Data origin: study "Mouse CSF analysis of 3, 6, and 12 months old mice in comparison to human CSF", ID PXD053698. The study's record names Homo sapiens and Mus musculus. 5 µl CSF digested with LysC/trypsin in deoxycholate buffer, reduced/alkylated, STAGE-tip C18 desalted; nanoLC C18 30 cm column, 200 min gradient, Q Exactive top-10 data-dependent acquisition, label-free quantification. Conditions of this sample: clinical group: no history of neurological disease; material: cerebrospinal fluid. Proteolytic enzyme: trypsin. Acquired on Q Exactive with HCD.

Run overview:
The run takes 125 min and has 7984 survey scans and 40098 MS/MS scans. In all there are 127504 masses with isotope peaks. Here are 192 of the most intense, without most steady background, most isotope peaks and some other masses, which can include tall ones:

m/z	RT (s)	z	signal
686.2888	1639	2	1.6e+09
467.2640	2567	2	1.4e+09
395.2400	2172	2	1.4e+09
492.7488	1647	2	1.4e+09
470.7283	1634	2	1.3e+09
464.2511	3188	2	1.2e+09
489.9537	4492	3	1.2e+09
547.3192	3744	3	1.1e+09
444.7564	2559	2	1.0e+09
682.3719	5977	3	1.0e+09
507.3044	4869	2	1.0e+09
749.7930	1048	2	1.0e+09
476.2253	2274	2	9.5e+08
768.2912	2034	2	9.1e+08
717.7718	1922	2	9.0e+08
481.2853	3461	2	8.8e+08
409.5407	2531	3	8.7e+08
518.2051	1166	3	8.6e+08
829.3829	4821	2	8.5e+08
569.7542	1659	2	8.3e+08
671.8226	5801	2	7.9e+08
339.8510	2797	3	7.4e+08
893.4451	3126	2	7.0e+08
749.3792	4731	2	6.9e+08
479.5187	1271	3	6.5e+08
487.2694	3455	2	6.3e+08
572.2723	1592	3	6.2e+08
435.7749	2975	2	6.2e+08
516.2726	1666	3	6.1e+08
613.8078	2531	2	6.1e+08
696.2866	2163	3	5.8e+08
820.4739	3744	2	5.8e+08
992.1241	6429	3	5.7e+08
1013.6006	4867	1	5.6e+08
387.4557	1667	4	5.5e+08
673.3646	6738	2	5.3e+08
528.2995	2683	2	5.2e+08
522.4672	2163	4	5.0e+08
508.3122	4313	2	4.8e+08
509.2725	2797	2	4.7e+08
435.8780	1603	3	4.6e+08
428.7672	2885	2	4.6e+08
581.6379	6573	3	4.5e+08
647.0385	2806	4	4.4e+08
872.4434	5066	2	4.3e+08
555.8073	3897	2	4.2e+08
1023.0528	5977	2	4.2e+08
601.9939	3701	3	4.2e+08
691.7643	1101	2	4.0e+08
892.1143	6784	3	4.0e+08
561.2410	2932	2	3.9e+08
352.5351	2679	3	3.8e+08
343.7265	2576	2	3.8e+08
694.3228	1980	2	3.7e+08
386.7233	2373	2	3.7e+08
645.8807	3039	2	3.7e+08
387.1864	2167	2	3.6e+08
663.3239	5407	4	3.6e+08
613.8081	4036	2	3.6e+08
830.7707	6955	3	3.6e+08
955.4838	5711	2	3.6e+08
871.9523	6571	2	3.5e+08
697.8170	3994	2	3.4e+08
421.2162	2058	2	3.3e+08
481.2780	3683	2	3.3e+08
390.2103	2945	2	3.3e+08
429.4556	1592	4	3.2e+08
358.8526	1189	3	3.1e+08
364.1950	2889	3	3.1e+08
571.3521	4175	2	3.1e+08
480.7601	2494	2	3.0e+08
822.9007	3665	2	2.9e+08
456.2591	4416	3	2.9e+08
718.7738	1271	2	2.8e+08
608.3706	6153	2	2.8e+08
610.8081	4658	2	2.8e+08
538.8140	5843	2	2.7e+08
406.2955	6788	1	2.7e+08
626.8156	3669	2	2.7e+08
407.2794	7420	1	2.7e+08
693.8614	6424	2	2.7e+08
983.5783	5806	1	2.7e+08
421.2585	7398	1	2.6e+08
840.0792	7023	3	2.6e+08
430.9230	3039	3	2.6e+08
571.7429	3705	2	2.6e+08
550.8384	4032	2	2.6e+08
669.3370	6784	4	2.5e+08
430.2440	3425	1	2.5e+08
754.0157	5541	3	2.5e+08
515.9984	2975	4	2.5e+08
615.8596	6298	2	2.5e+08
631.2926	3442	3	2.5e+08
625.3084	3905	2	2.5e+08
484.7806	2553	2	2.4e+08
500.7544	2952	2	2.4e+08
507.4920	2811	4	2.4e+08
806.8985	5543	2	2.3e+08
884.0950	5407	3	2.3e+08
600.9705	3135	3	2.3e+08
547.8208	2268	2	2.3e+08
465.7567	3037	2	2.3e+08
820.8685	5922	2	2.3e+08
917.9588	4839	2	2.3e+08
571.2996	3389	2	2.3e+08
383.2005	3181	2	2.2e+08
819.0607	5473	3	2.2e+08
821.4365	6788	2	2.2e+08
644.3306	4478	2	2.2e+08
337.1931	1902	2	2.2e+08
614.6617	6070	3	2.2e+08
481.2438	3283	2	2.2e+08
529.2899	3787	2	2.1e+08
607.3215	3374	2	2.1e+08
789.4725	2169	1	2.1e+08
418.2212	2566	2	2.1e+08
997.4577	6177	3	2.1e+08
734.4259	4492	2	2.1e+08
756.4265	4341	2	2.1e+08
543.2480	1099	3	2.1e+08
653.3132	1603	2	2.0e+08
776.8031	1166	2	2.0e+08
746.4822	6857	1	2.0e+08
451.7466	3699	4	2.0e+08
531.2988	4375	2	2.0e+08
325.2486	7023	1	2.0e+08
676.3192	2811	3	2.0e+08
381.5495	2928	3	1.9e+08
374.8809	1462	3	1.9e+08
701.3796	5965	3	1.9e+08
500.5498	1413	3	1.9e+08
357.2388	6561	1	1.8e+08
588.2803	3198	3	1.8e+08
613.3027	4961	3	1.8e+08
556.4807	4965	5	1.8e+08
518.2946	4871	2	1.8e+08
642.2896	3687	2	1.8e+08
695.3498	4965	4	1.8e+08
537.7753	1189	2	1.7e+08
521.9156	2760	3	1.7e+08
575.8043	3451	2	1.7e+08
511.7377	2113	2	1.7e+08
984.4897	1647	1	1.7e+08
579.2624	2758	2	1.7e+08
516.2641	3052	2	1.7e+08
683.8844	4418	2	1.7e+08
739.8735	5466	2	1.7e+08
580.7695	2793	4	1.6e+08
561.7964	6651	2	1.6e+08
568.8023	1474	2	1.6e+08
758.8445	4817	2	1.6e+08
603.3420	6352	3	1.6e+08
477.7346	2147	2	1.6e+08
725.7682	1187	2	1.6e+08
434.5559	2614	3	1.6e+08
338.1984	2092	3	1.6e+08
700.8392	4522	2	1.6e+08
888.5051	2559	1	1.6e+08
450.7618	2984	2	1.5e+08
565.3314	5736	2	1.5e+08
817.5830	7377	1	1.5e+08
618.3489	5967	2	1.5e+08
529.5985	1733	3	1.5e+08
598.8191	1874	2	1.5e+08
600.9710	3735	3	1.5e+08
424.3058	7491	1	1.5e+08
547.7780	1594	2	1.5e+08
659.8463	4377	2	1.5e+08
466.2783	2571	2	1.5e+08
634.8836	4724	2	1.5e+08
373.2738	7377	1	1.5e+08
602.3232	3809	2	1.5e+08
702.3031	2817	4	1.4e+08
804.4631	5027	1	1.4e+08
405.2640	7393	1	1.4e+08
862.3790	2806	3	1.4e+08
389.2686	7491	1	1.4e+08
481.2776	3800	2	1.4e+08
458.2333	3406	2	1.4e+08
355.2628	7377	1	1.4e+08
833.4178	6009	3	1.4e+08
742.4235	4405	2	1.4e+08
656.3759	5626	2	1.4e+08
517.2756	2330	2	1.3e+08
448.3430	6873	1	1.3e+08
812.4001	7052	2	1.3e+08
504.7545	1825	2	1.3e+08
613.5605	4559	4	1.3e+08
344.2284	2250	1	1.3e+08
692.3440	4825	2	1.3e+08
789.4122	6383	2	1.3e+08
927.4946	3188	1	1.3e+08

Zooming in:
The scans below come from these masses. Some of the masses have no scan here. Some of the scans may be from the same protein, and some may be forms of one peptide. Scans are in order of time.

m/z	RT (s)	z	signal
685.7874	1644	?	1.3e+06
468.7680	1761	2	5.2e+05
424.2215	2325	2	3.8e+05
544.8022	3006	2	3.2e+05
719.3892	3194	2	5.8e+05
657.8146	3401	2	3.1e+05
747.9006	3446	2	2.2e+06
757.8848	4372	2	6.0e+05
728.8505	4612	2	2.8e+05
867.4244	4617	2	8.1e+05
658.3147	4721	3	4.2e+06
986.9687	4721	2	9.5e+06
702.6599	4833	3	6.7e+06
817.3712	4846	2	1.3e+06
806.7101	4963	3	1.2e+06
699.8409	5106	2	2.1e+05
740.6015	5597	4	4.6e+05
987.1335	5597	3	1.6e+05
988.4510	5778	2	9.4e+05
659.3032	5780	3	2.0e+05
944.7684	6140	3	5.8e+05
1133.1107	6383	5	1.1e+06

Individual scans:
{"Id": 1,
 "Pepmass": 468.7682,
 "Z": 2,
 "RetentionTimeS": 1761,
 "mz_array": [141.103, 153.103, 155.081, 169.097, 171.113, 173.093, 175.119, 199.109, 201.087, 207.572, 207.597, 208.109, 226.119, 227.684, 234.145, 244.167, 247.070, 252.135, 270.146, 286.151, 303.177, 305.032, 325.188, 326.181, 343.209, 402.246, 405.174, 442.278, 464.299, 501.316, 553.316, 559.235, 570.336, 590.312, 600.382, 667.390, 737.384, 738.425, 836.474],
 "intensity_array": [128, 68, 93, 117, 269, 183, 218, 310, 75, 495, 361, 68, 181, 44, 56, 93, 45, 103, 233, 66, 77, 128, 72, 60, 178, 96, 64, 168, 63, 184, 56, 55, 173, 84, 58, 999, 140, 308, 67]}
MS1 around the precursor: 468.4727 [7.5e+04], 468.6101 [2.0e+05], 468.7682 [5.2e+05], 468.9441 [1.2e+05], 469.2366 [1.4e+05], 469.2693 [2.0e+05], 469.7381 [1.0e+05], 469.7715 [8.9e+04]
Leading candidate: TPAPQVPAR
Confidence in the match: confident, 99%
Close rivals: none
From: ProSAAS (PCSK1N, Q9UHG2) (or a close relative)
Assigned peaks: int(PA-CO) 141.103 | int(PA) 169.097 | a2 171.113 | y1 175.119 | b2 199.109 | int(PQ) 226.119 | b3-H2O 252.135 | b3 270.146 | int(PQV) 325.188 | y3-NH3 326.181 | y3 343.209 | y4 442.278 | y5-NH3 553.316 | y5 570.336 | y6 667.390 | y7 738.425

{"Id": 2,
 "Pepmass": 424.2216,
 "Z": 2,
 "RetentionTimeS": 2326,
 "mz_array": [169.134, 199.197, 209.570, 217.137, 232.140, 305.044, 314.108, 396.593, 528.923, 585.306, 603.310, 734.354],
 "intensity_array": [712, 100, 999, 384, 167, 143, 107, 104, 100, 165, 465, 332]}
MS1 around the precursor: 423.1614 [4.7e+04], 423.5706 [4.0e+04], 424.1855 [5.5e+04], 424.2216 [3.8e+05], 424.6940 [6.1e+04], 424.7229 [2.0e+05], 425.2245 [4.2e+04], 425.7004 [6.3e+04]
Leading candidate: IMELEGR
Confidence in the match: fairly confident, 85%
Close rivals: something else (doubtful, 15%)
From: Golgi membrane protein 1 (GOLM1, Q8NBJ4)
Assigned peaks: a2 217.137 | y2 232.140 | y5-H2O 585.306 | y5 603.310 | y6 734.354

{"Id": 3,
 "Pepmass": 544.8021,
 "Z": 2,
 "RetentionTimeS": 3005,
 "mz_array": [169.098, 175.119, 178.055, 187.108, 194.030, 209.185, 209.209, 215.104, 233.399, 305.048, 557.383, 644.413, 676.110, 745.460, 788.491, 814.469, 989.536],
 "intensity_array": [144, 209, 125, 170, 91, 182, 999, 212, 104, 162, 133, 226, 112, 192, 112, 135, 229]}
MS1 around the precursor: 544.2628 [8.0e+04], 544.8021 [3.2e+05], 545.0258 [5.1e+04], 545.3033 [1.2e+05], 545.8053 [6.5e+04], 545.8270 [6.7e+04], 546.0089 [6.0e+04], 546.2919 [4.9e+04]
Leading candidate: VDETSGLIVR
Confidence in the match: confident, 99%
Close rivals: none
From: Netrin receptor UNC5C (UNC5C, O95185)
Assigned peaks: y1 175.119 | a2 187.108 | b2 215.104 | y5 557.383 | y6 644.413 | y7 745.460 | y9 989.536

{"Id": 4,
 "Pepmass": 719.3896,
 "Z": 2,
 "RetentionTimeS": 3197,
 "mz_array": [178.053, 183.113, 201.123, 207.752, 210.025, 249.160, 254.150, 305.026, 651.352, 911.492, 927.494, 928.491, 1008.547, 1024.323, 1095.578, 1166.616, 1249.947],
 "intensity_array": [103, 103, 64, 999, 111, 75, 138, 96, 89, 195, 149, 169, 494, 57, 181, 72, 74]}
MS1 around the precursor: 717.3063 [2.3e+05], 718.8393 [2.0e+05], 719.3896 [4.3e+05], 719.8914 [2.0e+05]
Leading candidate: LSAASPPLAETGAPR
Confidence in the match: fairly confident, 90%
Close rivals: none
From: ProSAAS (PCSK1N, Q9UHG2)
Assigned peaks: b2-H2O 183.113 | b2 201.123 | b3-H2O 254.150 | y9 911.492 | y10 1008.547 | b12 1095.578 | b13 1166.616

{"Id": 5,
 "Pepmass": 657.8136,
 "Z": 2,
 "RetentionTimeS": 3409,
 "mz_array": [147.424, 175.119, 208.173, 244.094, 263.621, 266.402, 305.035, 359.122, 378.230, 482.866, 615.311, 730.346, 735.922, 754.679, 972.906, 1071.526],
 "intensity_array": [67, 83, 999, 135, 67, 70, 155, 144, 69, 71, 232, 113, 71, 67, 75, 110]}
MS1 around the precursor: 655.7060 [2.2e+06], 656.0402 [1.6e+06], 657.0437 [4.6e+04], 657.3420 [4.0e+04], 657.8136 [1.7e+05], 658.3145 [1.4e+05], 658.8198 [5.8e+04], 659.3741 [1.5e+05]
Leading candidate: NEDIIDPVEDR
Confidence in the match: confident, 99%
Close rivals: none
From: Netrin receptor UNC5C (UNC5C, O95185)
Assigned peaks: y1 175.119 | b2 244.094 | b3 359.122 | y5 615.311 | y6 730.346 | y9 1071.526

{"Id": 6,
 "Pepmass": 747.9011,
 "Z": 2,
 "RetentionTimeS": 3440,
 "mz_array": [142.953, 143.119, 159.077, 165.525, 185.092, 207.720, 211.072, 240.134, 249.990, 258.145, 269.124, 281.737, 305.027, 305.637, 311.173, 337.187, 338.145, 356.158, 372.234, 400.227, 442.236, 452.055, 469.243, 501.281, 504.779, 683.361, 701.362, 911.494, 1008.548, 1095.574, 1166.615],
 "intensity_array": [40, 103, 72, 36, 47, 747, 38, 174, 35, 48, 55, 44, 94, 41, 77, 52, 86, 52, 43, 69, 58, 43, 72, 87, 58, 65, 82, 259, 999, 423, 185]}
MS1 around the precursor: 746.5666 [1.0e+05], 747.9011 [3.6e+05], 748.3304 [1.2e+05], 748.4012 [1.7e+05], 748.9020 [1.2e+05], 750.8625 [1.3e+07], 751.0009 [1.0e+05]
Against scan 4, the neutral mass is about 57.02 Da heavier. Shared peaks include that scan's y9 and y10. Moved by the same mass: that scan's b2 to 258.145 (b3 here).
Leading candidate: GLSAASPPLAETGAPR
Confidence in the match: fairly confident, 90%
Close rivals: none
From: ProSAAS (PCSK1N, Q9UHG2)
Assigned peaks: a2 143.119 | int(SA) 159.077 | int(SP) 185.092 | b3-H2O 240.134 | b3 258.145 | b4-H2O 311.173 | y4 400.227 | b6-H2O 469.243 | y5 501.281 | y10++ 504.779 | y7 701.362 | y9 911.494 | y10 1008.548 | b12 1095.574 | y12 1166.615

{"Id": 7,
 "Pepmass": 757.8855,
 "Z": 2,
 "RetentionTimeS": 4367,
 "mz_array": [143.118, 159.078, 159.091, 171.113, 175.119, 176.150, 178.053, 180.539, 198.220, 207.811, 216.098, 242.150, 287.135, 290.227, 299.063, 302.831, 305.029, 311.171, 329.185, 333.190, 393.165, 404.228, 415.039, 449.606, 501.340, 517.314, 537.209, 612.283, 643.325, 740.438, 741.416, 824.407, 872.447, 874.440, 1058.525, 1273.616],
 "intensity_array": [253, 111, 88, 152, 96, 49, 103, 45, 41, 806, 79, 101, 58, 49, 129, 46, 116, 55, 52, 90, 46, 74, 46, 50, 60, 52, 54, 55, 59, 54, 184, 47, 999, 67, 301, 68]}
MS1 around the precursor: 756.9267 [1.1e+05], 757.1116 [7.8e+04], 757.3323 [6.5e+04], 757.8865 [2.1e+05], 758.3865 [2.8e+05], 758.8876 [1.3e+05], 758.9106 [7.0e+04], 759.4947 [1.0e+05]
Leading candidate: AVASQWPEELASAR
Confidence in the match: confident, 99%
Close rivals: none
From: VPS10 domain-containing receptor SorCS3 (SORCS3, Q9UPU3)
Assigned peaks: a2 143.118 | int(AS) 159.078 | imm. W 159.091 | b2 171.113 | y1 175.119 | int(SQ) 216.098 | b3 242.150 | int(ASQ) 287.135 | b4-H2O 311.171 | b4 329.185 | y3 333.190 | y4 404.228 | y5 517.314 | b6 643.325 | y8 872.447 | y9 1058.525 | y11 1273.616

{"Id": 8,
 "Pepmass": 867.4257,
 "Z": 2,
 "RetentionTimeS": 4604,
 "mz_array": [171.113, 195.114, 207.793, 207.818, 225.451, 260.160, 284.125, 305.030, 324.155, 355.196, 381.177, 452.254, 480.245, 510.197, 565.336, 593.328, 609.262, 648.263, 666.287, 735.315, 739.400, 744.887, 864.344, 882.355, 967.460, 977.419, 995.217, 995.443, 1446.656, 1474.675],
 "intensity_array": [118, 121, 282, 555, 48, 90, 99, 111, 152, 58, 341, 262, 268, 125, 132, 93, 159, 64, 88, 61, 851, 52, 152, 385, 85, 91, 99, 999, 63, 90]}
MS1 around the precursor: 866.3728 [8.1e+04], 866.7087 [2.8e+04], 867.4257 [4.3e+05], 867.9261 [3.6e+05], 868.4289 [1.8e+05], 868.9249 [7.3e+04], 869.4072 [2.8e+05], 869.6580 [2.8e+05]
Leading candidate: AADHDVGSELPPEGVLGA
Confidence in the match: fairly confident, 90%
Close rivals: none
From: ProSAAS (PCSK1N, Q9UHG2)
Assigned peaks: int(LG) 171.113 | int(PP) 195.114 | y3 260.160 | int(PEG) 284.125 | int(PPE) 324.155 | int(PPEG) 381.177 | int(PPEGV) 480.245 | b5 510.197 | int(PPEGVL) 593.328 | b6 609.262 | b7-H2O 648.263 | b7 666.287 | b8-H2O 735.315 | y8 739.400 | b9-H2O 864.344 | b9 882.355 | b10-H2O 977.419 | b10 995.443 | b15 1474.675

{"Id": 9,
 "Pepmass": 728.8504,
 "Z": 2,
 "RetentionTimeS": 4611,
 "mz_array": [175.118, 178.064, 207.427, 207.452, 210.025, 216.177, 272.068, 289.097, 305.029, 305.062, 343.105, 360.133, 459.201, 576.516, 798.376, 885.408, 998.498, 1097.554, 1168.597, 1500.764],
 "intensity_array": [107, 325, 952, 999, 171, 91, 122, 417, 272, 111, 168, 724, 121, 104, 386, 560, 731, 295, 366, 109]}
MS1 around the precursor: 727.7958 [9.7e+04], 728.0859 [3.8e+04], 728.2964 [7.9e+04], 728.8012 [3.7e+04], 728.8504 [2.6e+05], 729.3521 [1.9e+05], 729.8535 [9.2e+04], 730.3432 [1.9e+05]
Leading candidate: C[+57.0215]QAVLSPSEYFR
Confidence in the match: confident, 99%
Close rivals: none
From: IgGFc-binding protein (FCGBP, Q9Y6R7)
Assigned peaks: y1 175.118 | b2-NH3 272.068 | b2 289.097 | b3-NH3 343.105 | b3 360.133 | b4 459.201 | y6 798.376 | y7 885.408 | y8 998.498 | y9 1097.554 | y10 1168.597

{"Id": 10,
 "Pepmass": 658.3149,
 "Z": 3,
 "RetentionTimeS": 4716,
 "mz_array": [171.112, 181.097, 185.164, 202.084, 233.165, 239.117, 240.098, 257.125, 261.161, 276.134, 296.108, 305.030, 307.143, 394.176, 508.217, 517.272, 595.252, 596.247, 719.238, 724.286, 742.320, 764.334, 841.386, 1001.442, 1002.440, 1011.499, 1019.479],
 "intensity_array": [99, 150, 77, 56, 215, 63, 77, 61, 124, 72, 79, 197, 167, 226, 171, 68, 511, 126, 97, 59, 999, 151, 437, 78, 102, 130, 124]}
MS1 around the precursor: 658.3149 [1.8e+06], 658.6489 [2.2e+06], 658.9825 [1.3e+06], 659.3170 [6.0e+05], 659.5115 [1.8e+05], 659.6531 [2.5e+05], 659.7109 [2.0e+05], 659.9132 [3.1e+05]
Leading candidate: LFQQSC[+57.0215]PTGLVFSNSC[+57.0215]K
Confidence in the match: confident, 99%
Close rivals: none
From: Chitotriosidase-1 (CHIT1, Q13231)
Assigned peaks: int(GL) 171.112 | int(SN) 202.084 | a2 233.165 | int(QQ) 257.125 | b2 261.161 | int(FQ) 276.134 | y2 307.143 | y3 394.176 | y4 508.217 | b4 517.272 | y5 595.252 | y6 742.320 | b6 764.334 | y7 841.386 | b9-H2O 1001.442 | b9-NH3 1002.440 | y9 1011.499 | b9 1019.479

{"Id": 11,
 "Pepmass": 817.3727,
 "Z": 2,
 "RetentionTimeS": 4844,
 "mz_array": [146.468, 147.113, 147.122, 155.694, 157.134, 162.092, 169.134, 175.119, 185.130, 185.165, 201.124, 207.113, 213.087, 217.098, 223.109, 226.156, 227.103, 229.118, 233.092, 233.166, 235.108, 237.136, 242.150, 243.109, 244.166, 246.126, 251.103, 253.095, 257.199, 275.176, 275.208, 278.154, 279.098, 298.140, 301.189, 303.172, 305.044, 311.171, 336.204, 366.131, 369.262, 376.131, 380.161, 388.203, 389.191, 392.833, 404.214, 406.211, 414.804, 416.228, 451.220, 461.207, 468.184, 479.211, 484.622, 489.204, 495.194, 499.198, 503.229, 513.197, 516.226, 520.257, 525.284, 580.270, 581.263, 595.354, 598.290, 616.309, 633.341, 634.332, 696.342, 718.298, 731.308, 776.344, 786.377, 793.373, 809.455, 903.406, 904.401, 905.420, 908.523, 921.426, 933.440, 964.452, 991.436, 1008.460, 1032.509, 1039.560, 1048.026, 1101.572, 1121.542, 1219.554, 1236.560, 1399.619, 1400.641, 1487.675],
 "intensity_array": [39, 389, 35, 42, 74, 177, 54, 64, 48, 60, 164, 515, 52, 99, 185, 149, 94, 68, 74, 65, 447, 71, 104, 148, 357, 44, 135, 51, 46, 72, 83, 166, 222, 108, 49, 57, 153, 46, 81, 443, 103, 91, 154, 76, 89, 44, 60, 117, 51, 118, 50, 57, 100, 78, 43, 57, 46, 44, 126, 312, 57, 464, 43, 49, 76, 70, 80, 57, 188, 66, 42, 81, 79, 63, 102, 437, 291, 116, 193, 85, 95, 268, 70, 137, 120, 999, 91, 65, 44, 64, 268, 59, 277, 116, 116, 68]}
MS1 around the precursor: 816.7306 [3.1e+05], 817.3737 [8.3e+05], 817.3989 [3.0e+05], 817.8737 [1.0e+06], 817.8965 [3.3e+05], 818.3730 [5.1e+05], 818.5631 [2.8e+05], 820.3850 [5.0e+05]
Leading candidate: FSYDLSQC[+57.0215]INQMK
Confidence in the match: confident, 99%
Close rivals: none
From: Golgi membrane protein 1 (GOLM1, Q8NBJ4)
Assigned peaks: y1 147.113 | int(LS) 201.124 | a2 207.113 | b2-H2O 217.098 | int(SY-CO) 223.109 | int(DL) 229.118 | int(SY-H2O) 233.092 | b2 235.108 | int(NQ) 243.109 | int(SY) 251.103 | y2 278.154 | int(YD) 279.098 | int(SYD) 366.131 | int(SQC[+57.0215]) 376.131 | b3-H2O 380.161 | y3-H2O 388.203 | y3 406.211 | int(SYDL) 479.211 | y4-NH3 503.229 | b4 513.197 | int(QC[+57.0215]IN) 516.226 | y4 520.257 | y5-NH3 616.309 | y5 633.341 | y6-NH3 776.344 | y6 793.373 | y7-NH3 904.401 | y7 921.426 | y8-NH3 991.436 | y8 1008.460 | y9 1121.542 | y10-NH3 1219.554 | y10 1236.560 | y11 1399.619

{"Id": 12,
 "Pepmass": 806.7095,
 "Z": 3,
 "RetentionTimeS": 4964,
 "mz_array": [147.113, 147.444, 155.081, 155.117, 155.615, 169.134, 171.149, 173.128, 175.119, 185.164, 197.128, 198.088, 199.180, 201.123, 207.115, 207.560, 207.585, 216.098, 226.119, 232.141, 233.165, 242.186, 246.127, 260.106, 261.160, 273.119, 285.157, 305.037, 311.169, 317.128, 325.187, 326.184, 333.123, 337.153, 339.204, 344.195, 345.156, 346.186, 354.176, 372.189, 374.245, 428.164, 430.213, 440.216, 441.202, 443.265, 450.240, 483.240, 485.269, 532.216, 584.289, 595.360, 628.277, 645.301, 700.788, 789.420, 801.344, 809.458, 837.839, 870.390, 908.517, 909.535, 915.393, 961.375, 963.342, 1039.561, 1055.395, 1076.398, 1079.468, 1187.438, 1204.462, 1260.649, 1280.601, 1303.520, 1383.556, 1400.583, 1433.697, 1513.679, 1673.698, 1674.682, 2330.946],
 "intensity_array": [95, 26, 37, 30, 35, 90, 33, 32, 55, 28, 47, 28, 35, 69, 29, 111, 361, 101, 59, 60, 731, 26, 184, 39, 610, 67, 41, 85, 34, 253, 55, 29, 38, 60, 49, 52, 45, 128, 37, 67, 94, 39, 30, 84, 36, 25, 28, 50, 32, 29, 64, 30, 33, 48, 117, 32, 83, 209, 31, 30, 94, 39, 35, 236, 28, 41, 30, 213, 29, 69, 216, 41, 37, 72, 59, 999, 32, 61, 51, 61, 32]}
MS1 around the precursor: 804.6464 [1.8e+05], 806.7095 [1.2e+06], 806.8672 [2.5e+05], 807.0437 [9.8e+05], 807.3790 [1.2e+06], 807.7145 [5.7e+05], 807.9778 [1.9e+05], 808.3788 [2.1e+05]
Leading candidate: FLLSQGVC[+57.0215]IPVQDC[+57.0215]GC[+57.0215]THNGR
Confidence in the match: confident, 99%
Close rivals: none
From: IgGFc-binding protein (FCGBP, Q9Y6R7)
Assigned peaks: int(PV-CO) 169.134 | int(LS-CO) 173.128 | y1 175.119 | int(PV) 197.128 | int(SQ-H2O) 198.088 | int(LS) 201.123 | int(SQ) 216.098 | y2 232.141 | a2 233.165 | int(VC[+57.0215]) 260.106 | b2 261.160 | int(SQG) 273.119 | int(QGV) 285.157 | int(GVC[+57.0215]) 317.128 | int(PVQ) 325.187 | y3 346.186 | int(SQGV) 372.189 | b3 374.245 | int(GVC[+57.0215]I) 430.213 | int(PVQD) 440.216 | b4-H2O 443.265 | y4 483.240 | y5 584.289 | y12++ 700.788 | y7 801.344 | y16++ 915.393 | y8 961.375 | y9 1076.398 | y19++ 1079.468 | y10-NH3 1187.438 | y10 1204.462 | y11 1303.520 | y12-NH3 1383.556 | y12 1400.583 | y13 1513.679 | y14 1673.698

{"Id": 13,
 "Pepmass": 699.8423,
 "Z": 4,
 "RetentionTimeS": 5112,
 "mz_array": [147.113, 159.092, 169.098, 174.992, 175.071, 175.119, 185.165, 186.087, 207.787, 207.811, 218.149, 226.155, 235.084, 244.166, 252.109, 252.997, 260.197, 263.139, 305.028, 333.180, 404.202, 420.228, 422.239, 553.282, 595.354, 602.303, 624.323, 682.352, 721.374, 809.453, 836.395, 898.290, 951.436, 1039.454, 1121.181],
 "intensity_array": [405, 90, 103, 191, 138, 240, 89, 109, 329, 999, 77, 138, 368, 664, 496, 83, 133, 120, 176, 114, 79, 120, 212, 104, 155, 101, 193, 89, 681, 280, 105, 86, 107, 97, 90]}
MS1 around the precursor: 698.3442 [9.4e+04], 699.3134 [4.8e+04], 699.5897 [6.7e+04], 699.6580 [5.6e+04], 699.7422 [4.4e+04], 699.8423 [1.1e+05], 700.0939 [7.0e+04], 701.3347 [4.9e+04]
Leading candidate: NHPVATLMATGHPMVISSDDPAMFGAK via the M+1 peak
Confidence in the match: fairly confident, 90%
Close rivals: none
From: Adenosine deaminase 2 (ADA2, Q9NZK5)
Assigned peaks: y1 147.113 | y2 218.149 | b2-NH3 235.084 | b2 252.109 | y4 422.239 | y5 553.282 | b6-H2O 602.303 | y6 624.323 | y7 721.374 | y8 836.395 | y9 951.436

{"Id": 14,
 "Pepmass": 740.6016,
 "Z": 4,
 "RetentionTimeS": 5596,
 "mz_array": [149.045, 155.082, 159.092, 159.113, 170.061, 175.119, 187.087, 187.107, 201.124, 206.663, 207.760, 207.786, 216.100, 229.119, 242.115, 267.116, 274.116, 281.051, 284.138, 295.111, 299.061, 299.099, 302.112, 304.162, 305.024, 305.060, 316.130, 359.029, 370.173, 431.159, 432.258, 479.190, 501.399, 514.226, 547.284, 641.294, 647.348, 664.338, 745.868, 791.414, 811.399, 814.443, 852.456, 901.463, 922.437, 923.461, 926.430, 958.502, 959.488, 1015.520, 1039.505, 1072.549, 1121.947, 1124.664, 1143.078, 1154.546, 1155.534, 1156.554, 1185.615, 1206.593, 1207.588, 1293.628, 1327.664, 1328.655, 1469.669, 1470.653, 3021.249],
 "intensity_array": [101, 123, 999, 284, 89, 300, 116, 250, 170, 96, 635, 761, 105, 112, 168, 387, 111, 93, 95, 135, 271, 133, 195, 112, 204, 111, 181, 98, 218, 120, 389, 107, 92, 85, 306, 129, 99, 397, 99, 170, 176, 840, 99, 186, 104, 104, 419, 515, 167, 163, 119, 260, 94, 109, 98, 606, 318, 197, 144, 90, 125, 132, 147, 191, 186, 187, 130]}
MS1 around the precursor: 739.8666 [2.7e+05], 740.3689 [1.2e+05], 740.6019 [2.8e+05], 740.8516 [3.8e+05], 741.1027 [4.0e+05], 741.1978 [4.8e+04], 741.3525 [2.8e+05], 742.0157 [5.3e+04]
Leading candidate: KYSFDGLDLDWEYPGSQGSPAVDKER
Confidence in the match: confident, 99%
Close rivals: none
From: Chitotriosidase-1 (CHIT1, Q13231)
Assigned peaks: int(PG) 155.082 | imm. W 159.092 | y1 175.119 | int(LD-CO) 201.124 | int(SQ) 216.100 | int(LD) 229.119 | int(PGS) 242.115 | int(DW) 302.112 | y2 304.162 | int(WE) 316.130 | int(PGSQ) 370.173 | int(DWE) 431.159 | y3 432.258 | int(WEY) 479.190 | int(PGSQGS) 514.226 | y4 547.284 | b5 641.294 | y13++ 664.338 | y14++ 745.868 | b7 811.399 | y7 814.443 | y8 901.463 | b8 926.430 | y9 958.502 | b9 1039.505 | b10 1154.546 | y11-NH3 1156.554 | y13 1327.664 | b12 1469.669

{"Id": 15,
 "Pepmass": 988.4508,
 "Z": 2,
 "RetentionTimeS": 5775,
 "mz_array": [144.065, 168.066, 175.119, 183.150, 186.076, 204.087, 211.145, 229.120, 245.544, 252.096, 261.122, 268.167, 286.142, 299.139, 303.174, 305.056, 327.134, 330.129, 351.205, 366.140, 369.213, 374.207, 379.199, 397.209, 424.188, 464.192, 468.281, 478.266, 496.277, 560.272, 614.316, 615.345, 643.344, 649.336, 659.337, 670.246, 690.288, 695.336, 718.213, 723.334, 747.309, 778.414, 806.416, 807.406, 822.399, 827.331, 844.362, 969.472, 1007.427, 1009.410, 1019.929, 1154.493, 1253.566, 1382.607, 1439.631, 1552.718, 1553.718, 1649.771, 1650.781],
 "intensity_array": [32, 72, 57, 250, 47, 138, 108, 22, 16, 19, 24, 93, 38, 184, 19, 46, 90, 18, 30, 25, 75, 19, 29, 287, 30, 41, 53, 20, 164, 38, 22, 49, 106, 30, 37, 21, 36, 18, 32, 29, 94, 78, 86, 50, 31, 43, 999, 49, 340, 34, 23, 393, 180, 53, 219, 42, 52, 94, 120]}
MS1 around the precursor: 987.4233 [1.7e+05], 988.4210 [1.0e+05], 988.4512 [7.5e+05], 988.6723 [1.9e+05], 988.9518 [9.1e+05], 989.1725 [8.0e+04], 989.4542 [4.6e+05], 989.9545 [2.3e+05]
Leading candidate: YYPLGEVFYPGPEC[+57.0215]ER
Confidence in the match: confident, 99%
Close rivals: none
From: IgGFc-binding protein (FCGBP, Q9Y6R7)
Assigned peaks: y1 175.119 | int(PL-CO) 183.150 | int(PL) 211.145 | int(EV) 229.120 | int(YP) 261.122 | int(PLG) 268.167 | int(GEV) 286.142 | a2 299.139 | b2 327.134 | int(YPL) 374.207 | int(PLGE) 397.209 | b3 424.188 | y3 464.192 | int(PLGEV) 496.277 | int(PLGEVF) 643.344 | int(PGPEC[+57.0215]E) 670.246 | y5 690.288 | a6 695.336 | b6 723.334 | y6 747.309 | b7 822.399 | y7-NH3 827.331 | y7 844.362 | b8 969.472 | y8 1007.427 | y9 1154.493 | y10 1253.566 | y11 1382.607 | y12 1439.631 | y13 1552.718 | y13 M+1 1553.718 | y14 1649.771 | y14 M+1 1650.781

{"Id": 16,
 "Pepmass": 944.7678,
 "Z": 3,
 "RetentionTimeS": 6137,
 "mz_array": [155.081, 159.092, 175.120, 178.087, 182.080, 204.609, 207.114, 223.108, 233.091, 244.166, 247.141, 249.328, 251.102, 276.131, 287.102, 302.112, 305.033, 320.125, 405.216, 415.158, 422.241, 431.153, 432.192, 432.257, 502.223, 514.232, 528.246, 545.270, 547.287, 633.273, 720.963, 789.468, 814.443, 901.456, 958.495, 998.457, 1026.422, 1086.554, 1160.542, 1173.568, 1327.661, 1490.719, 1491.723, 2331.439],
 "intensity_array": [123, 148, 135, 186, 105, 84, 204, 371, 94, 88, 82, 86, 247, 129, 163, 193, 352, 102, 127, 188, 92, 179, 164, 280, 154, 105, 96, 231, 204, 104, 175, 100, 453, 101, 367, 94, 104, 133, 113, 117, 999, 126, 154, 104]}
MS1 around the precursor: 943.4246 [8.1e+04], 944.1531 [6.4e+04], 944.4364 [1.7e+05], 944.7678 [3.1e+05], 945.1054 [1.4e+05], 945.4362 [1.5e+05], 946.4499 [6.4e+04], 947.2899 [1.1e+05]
Leading candidate: YSFDGLDLDWEYPGSQGSPAVDKER via the M+1 peak
Confidence in the match: confident, 99%
Close rivals: none
From: Chitotriosidase-1 (CHIT1, Q13231)
Assigned peaks: int(PG) 155.081 | imm. W 159.092 | y1 175.120 | a2 223.108 | b2-H2O 233.091 | b2 251.102 | int(DW) 302.112 | int(FDG) 320.125 | int(DWE) 431.153 | y3 432.257 | y4 547.287 | y7 814.443 | y9 958.495 | y10 1086.554 | y11 1173.568 | y13 1327.661 | y14 1490.719 | y14 M+1 1491.723

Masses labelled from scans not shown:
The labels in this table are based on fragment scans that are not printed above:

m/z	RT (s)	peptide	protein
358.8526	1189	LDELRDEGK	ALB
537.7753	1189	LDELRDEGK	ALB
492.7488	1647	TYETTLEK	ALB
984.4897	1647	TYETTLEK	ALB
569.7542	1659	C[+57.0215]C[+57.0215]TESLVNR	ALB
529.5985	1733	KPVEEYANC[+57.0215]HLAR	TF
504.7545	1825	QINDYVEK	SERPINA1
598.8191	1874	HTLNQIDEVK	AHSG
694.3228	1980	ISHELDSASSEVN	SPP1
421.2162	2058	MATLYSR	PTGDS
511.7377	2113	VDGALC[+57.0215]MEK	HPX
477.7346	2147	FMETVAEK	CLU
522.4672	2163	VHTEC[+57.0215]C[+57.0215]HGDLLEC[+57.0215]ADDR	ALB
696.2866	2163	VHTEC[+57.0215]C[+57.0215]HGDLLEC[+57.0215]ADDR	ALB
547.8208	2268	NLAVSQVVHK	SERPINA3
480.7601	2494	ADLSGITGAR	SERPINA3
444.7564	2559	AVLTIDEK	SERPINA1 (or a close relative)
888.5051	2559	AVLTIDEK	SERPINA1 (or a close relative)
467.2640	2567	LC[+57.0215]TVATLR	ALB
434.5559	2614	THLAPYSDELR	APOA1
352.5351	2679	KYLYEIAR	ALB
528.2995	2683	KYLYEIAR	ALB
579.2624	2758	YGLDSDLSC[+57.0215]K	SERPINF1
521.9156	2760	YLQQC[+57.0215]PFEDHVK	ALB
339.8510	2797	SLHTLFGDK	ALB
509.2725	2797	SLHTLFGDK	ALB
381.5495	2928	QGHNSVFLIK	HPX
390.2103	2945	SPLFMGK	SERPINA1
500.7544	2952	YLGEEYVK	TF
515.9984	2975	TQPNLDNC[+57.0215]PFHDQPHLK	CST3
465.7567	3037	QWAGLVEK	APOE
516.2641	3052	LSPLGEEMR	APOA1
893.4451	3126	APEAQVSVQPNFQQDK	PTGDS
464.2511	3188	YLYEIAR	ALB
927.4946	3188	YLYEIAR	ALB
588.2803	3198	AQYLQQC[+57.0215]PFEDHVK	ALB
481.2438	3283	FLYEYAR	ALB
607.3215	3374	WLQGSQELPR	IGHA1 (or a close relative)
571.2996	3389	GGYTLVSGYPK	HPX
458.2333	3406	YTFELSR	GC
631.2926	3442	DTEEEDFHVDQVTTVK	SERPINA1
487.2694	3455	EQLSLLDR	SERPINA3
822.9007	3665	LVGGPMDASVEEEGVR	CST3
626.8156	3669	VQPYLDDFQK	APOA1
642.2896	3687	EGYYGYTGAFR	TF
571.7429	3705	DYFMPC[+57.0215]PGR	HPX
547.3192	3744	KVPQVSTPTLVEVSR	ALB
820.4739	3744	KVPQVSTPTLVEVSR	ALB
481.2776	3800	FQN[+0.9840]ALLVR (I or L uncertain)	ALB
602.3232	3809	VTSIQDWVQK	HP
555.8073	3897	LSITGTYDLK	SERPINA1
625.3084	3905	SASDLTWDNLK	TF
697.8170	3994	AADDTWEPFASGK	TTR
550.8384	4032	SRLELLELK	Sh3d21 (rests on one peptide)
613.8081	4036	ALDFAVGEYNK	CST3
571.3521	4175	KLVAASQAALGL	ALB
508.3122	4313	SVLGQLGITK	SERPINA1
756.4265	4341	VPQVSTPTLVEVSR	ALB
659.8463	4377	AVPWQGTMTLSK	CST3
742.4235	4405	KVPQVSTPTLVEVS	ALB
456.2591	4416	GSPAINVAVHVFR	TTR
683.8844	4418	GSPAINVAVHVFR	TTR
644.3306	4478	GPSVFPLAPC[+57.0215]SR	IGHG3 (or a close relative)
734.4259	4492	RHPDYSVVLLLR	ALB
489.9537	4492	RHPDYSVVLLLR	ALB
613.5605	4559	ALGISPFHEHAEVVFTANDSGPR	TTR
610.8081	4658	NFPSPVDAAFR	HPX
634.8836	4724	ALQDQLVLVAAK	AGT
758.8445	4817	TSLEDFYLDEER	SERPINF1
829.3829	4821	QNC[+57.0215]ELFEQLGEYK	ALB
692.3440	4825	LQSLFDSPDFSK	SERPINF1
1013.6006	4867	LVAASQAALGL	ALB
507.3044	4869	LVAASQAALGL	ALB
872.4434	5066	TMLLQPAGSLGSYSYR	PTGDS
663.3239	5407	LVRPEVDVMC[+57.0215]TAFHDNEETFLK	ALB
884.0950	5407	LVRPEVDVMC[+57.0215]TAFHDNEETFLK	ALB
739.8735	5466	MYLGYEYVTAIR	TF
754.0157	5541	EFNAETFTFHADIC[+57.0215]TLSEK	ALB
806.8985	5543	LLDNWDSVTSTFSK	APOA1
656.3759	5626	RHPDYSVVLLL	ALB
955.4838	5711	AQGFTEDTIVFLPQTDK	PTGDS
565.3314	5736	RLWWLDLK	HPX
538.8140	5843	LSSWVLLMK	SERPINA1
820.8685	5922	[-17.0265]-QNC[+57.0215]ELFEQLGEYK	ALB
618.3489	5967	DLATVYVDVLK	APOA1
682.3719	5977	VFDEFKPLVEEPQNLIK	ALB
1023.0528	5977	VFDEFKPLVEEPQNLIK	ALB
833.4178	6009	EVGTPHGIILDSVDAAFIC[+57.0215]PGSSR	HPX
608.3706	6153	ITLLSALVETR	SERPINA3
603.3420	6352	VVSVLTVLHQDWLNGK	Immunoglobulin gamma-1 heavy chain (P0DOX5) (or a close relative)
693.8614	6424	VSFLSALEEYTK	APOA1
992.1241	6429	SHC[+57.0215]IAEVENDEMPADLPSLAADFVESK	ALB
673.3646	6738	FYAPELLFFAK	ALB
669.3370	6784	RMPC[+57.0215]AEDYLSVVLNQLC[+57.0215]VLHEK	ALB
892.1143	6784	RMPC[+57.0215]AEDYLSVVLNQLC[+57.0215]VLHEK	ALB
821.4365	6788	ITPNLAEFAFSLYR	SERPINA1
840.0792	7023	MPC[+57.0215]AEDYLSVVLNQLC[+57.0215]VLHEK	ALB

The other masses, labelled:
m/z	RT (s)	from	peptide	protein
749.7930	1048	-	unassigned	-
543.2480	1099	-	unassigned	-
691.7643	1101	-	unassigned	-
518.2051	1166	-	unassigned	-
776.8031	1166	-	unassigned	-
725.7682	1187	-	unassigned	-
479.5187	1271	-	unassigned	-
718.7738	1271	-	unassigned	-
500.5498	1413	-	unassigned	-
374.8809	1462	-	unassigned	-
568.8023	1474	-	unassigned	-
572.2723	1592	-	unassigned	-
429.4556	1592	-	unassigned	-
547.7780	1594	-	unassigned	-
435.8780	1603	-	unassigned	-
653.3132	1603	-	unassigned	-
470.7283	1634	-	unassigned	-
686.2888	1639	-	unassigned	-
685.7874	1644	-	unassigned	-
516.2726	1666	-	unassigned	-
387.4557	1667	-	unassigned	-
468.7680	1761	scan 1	TPAPQVPAR	PCSK1N (or a close relative)
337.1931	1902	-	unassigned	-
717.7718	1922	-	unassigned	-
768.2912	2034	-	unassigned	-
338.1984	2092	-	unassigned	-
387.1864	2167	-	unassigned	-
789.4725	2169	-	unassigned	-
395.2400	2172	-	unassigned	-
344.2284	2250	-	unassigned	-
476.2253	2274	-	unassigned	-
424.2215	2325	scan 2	IMELEGR	GOLM1
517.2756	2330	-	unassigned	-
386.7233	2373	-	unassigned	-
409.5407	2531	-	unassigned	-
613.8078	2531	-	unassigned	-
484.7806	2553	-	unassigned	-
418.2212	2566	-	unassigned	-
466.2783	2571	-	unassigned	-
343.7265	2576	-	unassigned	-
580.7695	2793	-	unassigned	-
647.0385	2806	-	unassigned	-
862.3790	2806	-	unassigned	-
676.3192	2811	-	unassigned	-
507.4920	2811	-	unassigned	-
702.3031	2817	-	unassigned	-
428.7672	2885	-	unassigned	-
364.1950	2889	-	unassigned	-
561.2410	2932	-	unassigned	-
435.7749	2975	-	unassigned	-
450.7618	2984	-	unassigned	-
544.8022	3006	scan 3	VDETSGLIVR	UNC5C
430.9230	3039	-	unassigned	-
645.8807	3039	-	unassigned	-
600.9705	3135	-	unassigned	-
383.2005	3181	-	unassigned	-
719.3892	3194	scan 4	LSAASPPLAETGAPR	PCSK1N
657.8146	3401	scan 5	NEDIIDPVEDR	UNC5C
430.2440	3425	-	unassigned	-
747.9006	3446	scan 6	GLSAASPPLAETGAPR	PCSK1N
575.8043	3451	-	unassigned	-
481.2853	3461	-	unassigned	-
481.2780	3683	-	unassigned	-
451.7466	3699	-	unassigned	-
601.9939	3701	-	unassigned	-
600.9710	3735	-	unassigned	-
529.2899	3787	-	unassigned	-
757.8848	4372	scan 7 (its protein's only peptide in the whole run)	AVASQWPEELASAR	SORCS3 (rests on one peptide)
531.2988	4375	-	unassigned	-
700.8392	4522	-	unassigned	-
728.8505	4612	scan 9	C[+57.0215]QAVLSPSEYFR	FCGBP
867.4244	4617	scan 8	AADHDVGSELPPEGVLGA	PCSK1N
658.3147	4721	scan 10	LFQQSC[+57.0215]PTGLVFSNSC[+57.0215]K	CHIT1
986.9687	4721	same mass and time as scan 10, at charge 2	LFQQSC[+57.0215]PTGLVFSNSC[+57.0215]K	CHIT1
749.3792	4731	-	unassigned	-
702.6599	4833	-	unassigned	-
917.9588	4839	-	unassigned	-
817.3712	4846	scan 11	FSYDLSQC[+57.0215]INQMK	GOLM1
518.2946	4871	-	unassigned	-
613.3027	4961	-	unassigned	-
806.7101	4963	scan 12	FLLSQGVC[+57.0215]IPVQDC[+57.0215]GC[+57.0215]THNGR	FCGBP
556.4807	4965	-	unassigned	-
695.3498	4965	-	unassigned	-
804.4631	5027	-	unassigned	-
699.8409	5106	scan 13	NHPVATLMATGHPMVISSDDPAMFGAK via the M+1 peak	ADA2
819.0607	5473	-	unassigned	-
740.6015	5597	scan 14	KYSFDGLDLDWEYPGSQGSPAVDKER	CHIT1
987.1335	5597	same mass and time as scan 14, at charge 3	KYSFDGLDLDWEYPGSQGSPAVDKER	CHIT1
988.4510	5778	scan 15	YYPLGEVFYPGPEC[+57.0215]ER	FCGBP
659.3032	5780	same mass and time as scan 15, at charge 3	YYPLGEVFYPGPEC[+57.0215]ER	FCGBP
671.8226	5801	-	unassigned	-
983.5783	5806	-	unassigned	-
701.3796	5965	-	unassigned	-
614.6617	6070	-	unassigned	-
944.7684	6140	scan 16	YSFDGLDLDWEYPGSQGSPAVDKER via the M+1 peak	CHIT1
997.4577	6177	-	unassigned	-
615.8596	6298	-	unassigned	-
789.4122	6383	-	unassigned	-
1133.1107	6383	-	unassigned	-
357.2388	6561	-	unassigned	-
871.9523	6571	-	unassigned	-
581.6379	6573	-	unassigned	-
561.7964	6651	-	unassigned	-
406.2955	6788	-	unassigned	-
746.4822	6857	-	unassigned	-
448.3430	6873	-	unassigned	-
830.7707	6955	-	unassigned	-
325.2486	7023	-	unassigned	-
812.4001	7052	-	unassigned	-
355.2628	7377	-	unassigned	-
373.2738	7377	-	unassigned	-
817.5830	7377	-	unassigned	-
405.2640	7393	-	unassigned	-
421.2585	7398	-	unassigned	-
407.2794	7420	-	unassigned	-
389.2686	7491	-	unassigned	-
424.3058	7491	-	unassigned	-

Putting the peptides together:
- Scans 1, 4, 6 and 8: 4 peptides of ProSAAS (PCSK1N, Q9UHG2). These scans cover residues 42-57, 221-238 and 247-255 of its 260 residues. 1 of the peptides could also come from a close relative.
- Scans 2 and 11: 2 peptides of Golgi membrane protein 1 (GOLM1, Q8NBJ4). These scans cover residues 46-52 and 152-164 of its 401 residues.
- Scans 3 and 5: 2 peptides of Netrin receptor UNC5C (UNC5C, O95185). These scans cover residues 111-120 and 204-214 of its 931 residues.
- Scans 9, 12 and 15: 3 peptides of IgGFc-binding protein (FCGBP, Q9Y6R7). These scans cover residues 4800-4815, 5063-5074 and 5161-5181 of its 5405 residues.
- Scans 10, 14 and 16: 3 peptides of Chitotriosidase-1 (CHIT1, Q13231). These scans cover residues 129-154 and 445-461 of its 466 residues.